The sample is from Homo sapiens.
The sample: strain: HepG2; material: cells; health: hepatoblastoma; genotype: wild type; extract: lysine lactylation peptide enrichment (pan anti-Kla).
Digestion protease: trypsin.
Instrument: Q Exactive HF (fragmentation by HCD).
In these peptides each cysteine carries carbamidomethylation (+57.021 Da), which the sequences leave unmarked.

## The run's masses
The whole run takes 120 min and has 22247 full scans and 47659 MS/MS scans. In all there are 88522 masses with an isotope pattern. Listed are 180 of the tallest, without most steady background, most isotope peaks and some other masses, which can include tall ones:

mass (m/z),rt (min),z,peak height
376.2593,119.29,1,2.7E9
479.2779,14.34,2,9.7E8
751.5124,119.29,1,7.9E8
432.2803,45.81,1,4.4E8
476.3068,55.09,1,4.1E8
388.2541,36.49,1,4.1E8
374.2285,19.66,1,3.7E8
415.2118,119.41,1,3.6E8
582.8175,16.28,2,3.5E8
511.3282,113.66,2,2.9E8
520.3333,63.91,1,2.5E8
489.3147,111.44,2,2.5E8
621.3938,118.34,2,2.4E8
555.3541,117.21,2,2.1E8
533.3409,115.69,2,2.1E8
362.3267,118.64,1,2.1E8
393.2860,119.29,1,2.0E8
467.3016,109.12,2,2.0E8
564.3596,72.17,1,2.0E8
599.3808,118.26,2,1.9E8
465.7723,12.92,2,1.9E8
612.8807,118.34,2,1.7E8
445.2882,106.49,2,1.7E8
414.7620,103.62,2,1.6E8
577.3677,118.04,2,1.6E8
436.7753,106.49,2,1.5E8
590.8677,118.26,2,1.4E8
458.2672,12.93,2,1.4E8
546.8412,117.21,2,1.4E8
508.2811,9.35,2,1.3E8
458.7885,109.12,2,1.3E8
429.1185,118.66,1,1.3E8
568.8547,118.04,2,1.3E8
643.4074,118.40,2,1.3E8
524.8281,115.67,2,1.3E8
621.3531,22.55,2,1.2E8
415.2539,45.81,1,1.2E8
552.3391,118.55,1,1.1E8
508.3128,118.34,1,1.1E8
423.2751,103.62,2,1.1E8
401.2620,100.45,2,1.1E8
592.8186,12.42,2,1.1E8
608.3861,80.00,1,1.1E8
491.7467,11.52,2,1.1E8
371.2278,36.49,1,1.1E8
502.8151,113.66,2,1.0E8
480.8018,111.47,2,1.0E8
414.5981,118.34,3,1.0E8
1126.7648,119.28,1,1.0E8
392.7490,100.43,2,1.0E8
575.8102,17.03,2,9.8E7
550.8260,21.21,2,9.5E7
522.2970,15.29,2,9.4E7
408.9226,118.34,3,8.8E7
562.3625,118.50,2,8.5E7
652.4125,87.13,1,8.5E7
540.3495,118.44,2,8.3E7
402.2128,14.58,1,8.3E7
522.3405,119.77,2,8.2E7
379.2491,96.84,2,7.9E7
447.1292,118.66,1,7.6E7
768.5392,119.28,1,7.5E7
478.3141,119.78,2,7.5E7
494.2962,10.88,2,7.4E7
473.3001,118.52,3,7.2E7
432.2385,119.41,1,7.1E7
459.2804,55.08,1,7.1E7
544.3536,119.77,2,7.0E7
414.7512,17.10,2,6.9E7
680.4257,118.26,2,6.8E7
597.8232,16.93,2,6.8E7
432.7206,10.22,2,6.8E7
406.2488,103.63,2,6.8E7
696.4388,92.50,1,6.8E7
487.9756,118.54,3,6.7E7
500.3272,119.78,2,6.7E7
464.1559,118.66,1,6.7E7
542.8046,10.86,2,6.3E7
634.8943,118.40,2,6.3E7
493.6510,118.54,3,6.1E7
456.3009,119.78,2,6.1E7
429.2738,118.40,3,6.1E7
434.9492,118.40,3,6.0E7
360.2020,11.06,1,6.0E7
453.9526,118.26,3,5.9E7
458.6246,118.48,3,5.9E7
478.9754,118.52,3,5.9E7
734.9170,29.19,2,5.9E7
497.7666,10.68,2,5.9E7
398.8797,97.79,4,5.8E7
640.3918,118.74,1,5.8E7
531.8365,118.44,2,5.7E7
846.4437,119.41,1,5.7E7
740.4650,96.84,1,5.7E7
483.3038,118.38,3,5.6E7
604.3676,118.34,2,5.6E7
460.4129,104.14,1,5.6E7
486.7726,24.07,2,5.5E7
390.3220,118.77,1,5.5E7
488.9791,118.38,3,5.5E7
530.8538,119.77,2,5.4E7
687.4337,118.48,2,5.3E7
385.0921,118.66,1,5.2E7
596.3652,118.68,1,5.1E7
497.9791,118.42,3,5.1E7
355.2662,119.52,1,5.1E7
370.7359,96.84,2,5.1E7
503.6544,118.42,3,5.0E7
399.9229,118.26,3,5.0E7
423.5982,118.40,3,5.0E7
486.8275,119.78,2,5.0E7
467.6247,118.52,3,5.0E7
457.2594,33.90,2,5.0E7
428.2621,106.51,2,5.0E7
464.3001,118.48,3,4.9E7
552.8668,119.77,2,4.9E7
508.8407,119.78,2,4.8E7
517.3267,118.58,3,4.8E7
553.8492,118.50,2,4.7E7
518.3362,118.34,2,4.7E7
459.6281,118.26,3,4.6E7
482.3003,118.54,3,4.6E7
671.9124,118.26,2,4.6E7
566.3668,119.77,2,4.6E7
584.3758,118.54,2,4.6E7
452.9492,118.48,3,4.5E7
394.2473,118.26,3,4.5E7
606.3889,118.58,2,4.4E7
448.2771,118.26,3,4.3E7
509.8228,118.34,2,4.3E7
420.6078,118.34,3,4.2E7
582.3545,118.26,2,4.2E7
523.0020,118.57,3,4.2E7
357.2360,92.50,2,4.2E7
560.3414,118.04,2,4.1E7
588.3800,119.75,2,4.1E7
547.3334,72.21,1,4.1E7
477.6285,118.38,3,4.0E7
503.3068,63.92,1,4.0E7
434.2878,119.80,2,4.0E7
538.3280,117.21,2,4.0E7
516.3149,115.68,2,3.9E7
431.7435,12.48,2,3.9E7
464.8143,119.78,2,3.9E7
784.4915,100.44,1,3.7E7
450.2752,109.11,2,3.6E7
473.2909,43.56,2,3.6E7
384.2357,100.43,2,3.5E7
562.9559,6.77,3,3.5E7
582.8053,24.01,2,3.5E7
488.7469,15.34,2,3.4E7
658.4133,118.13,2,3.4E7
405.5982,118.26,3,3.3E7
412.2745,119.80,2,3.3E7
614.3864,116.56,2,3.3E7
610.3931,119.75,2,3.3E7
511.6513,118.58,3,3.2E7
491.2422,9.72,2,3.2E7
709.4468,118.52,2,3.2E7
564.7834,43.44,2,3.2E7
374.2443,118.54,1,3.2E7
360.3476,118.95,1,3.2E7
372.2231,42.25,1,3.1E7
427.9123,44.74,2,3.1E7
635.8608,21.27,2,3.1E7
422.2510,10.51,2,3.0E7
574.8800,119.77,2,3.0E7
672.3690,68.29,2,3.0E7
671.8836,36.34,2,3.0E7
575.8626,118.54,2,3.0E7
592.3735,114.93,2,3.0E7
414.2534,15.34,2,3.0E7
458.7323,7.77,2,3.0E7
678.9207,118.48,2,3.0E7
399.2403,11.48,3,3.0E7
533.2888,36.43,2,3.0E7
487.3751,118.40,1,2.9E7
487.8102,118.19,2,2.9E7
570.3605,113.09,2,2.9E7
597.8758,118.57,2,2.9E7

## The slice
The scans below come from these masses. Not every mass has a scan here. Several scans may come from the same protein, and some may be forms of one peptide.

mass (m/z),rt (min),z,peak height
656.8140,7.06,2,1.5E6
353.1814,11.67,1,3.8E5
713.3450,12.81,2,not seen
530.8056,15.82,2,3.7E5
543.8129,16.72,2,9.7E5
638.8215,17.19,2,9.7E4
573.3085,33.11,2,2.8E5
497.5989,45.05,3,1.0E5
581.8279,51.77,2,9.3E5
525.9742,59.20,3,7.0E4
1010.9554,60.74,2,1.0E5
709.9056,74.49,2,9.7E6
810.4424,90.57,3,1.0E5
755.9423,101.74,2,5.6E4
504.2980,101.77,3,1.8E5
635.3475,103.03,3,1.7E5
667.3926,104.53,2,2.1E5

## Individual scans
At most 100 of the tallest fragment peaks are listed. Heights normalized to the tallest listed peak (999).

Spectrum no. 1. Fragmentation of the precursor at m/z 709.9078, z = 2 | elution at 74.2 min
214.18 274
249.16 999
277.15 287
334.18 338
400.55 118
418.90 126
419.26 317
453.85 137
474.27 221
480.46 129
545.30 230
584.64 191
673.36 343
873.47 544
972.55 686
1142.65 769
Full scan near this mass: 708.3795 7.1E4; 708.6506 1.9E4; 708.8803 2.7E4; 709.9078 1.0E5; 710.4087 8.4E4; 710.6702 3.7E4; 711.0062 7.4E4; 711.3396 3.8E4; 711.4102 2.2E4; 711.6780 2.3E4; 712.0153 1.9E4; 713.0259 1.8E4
Peak annotations: 474.27: y4, 545.30: y5, 673.36: y6, 873.47: y7, 972.55: y8, 1142.65: y10, 277.15: b2, 334.18: b3, 249.16: a2
Assignment: YIGIVK[+72.0211]QAGLER - highly likely
Protein: Heterogeneous nuclear ribonucleoprotein F (HNRNPF, P52597)

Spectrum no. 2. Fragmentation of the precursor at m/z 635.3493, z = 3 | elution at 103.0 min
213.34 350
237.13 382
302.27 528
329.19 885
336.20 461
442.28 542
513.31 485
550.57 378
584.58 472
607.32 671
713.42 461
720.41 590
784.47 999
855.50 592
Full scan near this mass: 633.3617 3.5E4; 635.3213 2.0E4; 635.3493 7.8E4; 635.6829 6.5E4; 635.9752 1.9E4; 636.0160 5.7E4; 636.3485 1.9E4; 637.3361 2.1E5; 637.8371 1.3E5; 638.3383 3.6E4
Peak annotations: 329.19: y3, 442.28: y4, 513.31: y5, 713.42: y6, 784.47: y7, 855.50: y8, 237.13: b2, 336.20: b3, 607.32: b6, 720.41: b7
Assignment: VHVAEALEEAAAK[+72.0211]ALGPR - highly likely
Protein: DNA-binding protein REPIN1 (REPIN1, Q9BWE0)

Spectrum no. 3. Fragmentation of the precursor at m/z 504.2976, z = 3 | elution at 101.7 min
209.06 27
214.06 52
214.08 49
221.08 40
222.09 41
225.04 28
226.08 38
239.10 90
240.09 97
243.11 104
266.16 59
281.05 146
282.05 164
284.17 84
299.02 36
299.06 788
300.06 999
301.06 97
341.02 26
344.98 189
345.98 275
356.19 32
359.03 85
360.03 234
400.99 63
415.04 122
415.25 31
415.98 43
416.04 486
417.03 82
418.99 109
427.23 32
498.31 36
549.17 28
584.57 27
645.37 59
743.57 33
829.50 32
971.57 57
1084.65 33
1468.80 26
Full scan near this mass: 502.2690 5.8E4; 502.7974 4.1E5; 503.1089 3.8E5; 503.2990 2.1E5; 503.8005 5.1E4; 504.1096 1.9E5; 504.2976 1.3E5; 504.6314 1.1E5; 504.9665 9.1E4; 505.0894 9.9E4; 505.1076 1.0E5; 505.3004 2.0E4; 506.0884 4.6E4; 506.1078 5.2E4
Peak annotations: 284.17: y2, 498.31: y4, 645.37: y5, 829.50: y7, 415.25: y7++, 971.57: y9, 1084.65: y10, 427.23: b4, 266.16: y2-H2O
Assignment: AINQIAAALFTIHK - highly likely
Protein: Nck-associated protein 1 (NCKAP1, Q9Y2A7)

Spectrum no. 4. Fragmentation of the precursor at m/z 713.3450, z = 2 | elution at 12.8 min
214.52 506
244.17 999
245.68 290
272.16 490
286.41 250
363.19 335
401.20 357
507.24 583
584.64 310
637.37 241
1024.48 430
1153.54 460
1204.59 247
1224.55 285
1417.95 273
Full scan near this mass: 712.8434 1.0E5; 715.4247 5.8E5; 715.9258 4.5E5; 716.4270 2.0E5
Peak annotations: 363.19: y3, 507.24: y5, 1024.48: y10, 1153.54: y11, 1224.55: y12, 272.16: b2, 401.20: b3, 244.17: a2
Assignment: K[+72.0211]AESTESIGSSEK as its M+1 isotope - about even
Protein: Regulator of nonsense transcripts 3B (UPF3B, Q9BZI7), if the peptide is right

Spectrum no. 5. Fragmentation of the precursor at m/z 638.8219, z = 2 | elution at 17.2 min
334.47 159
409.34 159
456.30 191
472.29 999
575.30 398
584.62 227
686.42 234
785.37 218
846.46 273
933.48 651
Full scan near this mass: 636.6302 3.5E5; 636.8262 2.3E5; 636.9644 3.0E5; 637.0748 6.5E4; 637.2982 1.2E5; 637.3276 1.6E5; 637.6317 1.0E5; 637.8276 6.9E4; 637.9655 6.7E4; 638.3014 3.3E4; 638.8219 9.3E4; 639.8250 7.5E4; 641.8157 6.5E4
Peak annotations: 472.29: y3, 686.42: y5, 846.46: y6, 933.48: y7
Assignment: ASGQSCTLPK[+72.0211]R - about even
Protein: Regulator of nonsense transcripts 3B (UPF3B, Q9BZI7), if the peptide is right

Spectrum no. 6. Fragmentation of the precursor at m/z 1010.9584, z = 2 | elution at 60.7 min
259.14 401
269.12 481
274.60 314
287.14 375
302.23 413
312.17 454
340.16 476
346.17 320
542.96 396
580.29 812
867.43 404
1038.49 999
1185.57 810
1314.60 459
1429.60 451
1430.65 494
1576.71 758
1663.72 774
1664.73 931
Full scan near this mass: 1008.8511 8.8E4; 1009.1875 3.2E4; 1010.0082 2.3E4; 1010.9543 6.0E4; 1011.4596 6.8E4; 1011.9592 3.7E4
Peak annotations: 580.29: y4, 867.43: y6, 1038.49: y8, 1185.57: y9, 1314.60: y10, 1576.71: y12, 1663.72: y13, 287.14: b4, 269.12: b4-H2O, 340.16: b5-H2O, 1664.73: y13 iso1
Assignment: GTGAASFDEFGNSK[+72.0211]YQNR - about even
Protein: Transcription initiation factor IIB (GTF2B, Q00403), if the peptide is right

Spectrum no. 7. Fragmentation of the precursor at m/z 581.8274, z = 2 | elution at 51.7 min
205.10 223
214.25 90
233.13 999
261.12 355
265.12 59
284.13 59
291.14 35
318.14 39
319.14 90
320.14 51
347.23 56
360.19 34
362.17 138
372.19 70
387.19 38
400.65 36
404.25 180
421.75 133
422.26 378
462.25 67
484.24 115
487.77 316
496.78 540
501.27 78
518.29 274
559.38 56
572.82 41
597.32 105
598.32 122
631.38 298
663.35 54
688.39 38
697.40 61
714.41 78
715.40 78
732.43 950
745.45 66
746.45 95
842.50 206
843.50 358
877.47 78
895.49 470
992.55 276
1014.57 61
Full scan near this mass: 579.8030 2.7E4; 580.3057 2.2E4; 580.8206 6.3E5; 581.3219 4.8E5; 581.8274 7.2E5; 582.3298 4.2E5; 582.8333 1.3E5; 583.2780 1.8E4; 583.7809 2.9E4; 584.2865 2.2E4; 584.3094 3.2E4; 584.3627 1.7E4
Peak annotations: 347.23: y2, 404.25: y3, 518.29: y4, 631.38: y5, 732.43: y6, 895.49: y7, 992.55: y8, 496.78: y8++, 501.27: y4-NH3, 714.41: y6-H2O, 715.40: y6-NH3, 487.77: y8-H2O++, 233.13: int PY-CO, 261.12: int PY, 265.12: int YT, 362.17: int PYT, 372.19: int NGK[+72.0211]
Assignment: GIPYTLNGK[+72.0211]K - highly likely
Protein: Acetoacetyl-CoA synthetase (AACS, Q86V21)

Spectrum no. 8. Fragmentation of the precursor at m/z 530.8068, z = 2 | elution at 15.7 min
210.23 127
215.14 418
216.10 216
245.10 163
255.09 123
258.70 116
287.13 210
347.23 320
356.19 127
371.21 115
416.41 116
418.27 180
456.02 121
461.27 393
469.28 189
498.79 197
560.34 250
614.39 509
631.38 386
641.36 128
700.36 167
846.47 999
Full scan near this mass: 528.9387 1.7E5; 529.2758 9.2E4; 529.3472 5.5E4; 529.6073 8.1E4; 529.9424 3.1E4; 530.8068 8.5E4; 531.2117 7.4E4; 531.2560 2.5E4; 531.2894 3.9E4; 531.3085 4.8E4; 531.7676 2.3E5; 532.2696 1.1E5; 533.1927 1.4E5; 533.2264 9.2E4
Peak annotations: 347.23: y2, 461.27: y3, 560.34: y4, 631.38: y5, 846.47: y7, 215.14: b2, 216.10: int SQ, 287.13: int SQA
Assignment: TISQAVNK[+72.0211]K - more likely than not
Protein: Nck-associated protein 1 (NCKAP1, Q9Y2A7), if the peptide is right

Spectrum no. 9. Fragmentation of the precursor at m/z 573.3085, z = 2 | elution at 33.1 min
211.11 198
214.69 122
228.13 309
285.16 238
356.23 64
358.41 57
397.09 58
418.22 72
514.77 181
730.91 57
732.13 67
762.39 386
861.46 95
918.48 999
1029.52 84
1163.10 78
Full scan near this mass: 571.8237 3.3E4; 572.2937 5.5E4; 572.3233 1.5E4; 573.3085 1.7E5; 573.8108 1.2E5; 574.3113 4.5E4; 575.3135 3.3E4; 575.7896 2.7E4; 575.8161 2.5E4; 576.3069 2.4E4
Peak annotations: 418.22: y3, 762.39: y6, 861.46: y7, 918.48: y8, 228.13: b2, 285.16: b3, 1029.52: y9-NH3, 514.77: y9-H2O++, 211.11: b2-NH3
Assignment: VQGVGSK[+72.0211]GWR - about even
Protein: ADP-ribosylation factor GTPase-activating protein 1 (ARFGAP1, Q8N6T3), if the peptide is right

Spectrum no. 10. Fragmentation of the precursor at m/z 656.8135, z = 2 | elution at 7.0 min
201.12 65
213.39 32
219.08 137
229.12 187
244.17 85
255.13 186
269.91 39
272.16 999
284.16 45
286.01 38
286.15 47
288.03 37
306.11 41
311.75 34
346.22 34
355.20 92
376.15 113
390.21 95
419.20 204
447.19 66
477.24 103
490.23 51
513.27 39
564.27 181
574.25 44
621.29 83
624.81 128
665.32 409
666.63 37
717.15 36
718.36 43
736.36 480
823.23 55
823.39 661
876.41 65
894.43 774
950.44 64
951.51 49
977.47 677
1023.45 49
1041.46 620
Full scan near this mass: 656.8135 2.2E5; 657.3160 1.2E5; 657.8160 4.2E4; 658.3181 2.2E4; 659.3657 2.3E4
Peak annotations: 390.21: y3, 477.24: y4, 564.27: y5, 665.32: y6, 736.36: y7, 823.39: y8, 894.43: y9, 1041.46: y10, 621.29: y11++, 272.16: b2, 419.20: b3, 490.23: b4, 286.15: y2-NH3, 876.41: y9-H2O, 977.47: y10-CH4SO, 1023.45: y10-H2O, 255.13: b2-NH3, 355.20: b3-CH4SO, 244.17: a2, 624.81: prec-CH4SO++, 219.08: int M[+15.9949]A, 306.11: int M[+15.9949]AS
Assignment: AK[+72.0211]M[+15.9949]ASATSSSQR - highly likely
Protein: E3 ubiquitin-protein ligase UHRF1 (UHRF1, Q96T88)

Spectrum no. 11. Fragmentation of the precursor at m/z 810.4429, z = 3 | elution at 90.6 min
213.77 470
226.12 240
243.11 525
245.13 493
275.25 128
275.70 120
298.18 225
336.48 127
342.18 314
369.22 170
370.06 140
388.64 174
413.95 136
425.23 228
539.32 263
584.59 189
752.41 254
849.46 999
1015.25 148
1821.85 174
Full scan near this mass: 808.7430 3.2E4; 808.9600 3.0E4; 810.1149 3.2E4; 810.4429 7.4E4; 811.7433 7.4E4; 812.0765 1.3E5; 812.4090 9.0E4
Peak annotations: 369.22: y3, 752.41: y7, 849.46: y8, 425.23: y8++, 243.11: b2, 342.18: b3, 226.12: int QP, 298.18: int PK[+72.0211], 539.32: int PK[+72.0211]LQ
Assignment: NQVPK[+72.0211]LQPQITM[+15.9949]IPPSAQPPR as its M+1 isotope - about even
Protein: Eukaryotic translation initiation factor 4 gamma 2 (EIF4G2, P78344), if the peptide is right

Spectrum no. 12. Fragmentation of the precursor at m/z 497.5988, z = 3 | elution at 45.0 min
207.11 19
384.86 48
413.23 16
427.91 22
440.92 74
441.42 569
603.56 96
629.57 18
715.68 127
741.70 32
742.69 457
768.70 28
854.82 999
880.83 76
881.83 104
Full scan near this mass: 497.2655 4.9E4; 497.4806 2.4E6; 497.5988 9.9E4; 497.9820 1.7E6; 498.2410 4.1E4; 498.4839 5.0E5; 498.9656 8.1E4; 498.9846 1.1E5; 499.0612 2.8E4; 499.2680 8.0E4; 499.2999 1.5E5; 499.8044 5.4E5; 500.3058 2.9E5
Peak annotations: none
Assignment: no peptide assigned

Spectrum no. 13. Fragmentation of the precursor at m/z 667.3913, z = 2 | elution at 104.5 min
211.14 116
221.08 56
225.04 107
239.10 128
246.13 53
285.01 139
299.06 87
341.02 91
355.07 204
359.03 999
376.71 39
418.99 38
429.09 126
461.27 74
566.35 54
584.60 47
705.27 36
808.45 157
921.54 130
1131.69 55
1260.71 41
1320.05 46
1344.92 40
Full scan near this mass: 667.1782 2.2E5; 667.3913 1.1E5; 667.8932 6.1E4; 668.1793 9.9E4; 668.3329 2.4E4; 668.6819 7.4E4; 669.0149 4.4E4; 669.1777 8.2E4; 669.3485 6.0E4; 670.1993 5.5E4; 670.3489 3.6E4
Peak annotations: 461.27: y3, 808.45: y6, 921.54: y7, 1131.69: y9, 566.35: y9++
Assignment: TTPLLSFLK[+72.0211]NK - less likely
Protein: Regulator of nonsense transcripts 3B (UPF3B, Q9BZI7), if the peptide is right

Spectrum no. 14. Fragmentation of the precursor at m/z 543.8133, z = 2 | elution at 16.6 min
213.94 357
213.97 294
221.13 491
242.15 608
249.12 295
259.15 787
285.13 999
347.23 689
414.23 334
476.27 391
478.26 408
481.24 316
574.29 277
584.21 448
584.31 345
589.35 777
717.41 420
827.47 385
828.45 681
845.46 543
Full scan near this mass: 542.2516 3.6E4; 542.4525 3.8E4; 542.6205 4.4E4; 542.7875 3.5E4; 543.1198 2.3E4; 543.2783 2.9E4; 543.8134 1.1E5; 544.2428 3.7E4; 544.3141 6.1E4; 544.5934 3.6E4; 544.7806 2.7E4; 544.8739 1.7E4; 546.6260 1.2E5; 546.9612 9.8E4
Peak annotations: 347.23: y2, 476.27: y3, 589.35: y4, 717.41: y5, 845.46: y6, 242.15: b2, 827.47: y6-H2O, 828.45: y6-NH3, 414.23: y6-H2O++, 478.26: y7-H2O++, 481.24: b4-NH3
Assignment: LQQQLEK[+72.0211]K - highly likely or LQQQLEKK[+72.0211] - less likely
These differ only in where the modification sits.
Protein: tRNA (guanine-N(7)-)-methyltransferase non-catalytic subunit WDR4 (WDR4, P57081)

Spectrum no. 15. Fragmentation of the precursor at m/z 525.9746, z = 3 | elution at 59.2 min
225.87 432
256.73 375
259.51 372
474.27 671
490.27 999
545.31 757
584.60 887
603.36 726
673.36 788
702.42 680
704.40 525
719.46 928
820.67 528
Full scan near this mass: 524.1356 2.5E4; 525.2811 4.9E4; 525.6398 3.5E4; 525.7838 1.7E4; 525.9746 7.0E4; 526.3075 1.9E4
Peak annotations: 474.27: y4, 545.31: y5, 673.36: y6, 490.27: b4, 603.36: b5, 702.42: b6
Assignment: RYIGIVK[+72.0211]QAGLER as its M+1 isotope - highly likely
Protein: Heterogeneous nuclear ribonucleoprotein F (HNRNPF, P52597)

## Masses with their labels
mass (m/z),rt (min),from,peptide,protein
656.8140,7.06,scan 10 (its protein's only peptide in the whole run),AK[+72.0211]M[+15.9949]ASATSSSQR,UHRF1 (rests on one peptide)
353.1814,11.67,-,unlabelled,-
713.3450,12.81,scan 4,K[+72.0211]AESTESIGSSEK as its M+1 isotope (only a guess),"UPF3B, if the peptide is right"
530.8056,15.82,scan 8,TISQAVNK[+72.0211]K (uncertain),"NCKAP1, if the peptide is right"
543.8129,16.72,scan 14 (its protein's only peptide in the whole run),LQQQLEK[+72.0211]K (site uncertain),WDR4 (rests on one peptide)
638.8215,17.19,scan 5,ASGQSCTLPK[+72.0211]R (only a guess),"UPF3B, if the peptide is right"
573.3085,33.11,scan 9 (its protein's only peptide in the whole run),VQGVGSK[+72.0211]GWR (only a guess),"ARFGAP1, if the peptide is right (rests on one peptide)"
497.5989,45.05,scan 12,unlabelled,-
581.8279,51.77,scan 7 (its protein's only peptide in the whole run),GIPYTLNGK[+72.0211]K,AACS (rests on one peptide)
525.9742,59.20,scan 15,RYIGIVK[+72.0211]QAGLER as its M+1 isotope,HNRNPF
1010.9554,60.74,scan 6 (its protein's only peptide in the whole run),GTGAASFDEFGNSK[+72.0211]YQNR (only a guess),"GTF2B, if the peptide is right (rests on one peptide)"
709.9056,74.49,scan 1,YIGIVK[+72.0211]QAGLER,HNRNPF
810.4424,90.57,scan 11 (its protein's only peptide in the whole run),NQVPK[+72.0211]LQPQITM[+15.9949]IPPSAQPPR as its M+1 isotope (only a guess),"EIF4G2, if the peptide is right (rests on one peptide)"
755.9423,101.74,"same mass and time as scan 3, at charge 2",AINQIAAALFTIHK,NCKAP1
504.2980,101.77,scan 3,AINQIAAALFTIHK,NCKAP1
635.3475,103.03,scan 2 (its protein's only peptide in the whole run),VHVAEALEEAAAK[+72.0211]ALGPR,REPIN1 (rests on one peptide)
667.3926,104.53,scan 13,TTPLLSFLK[+72.0211]NK (only a guess),"UPF3B, if the peptide is right"

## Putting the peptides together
- Scans 1 and 15: 2 peptides of Heterogeneous nuclear ribonucleoprotein F (HNRNPF, P52597). These scans cover residues 218-230 of its 415 residues.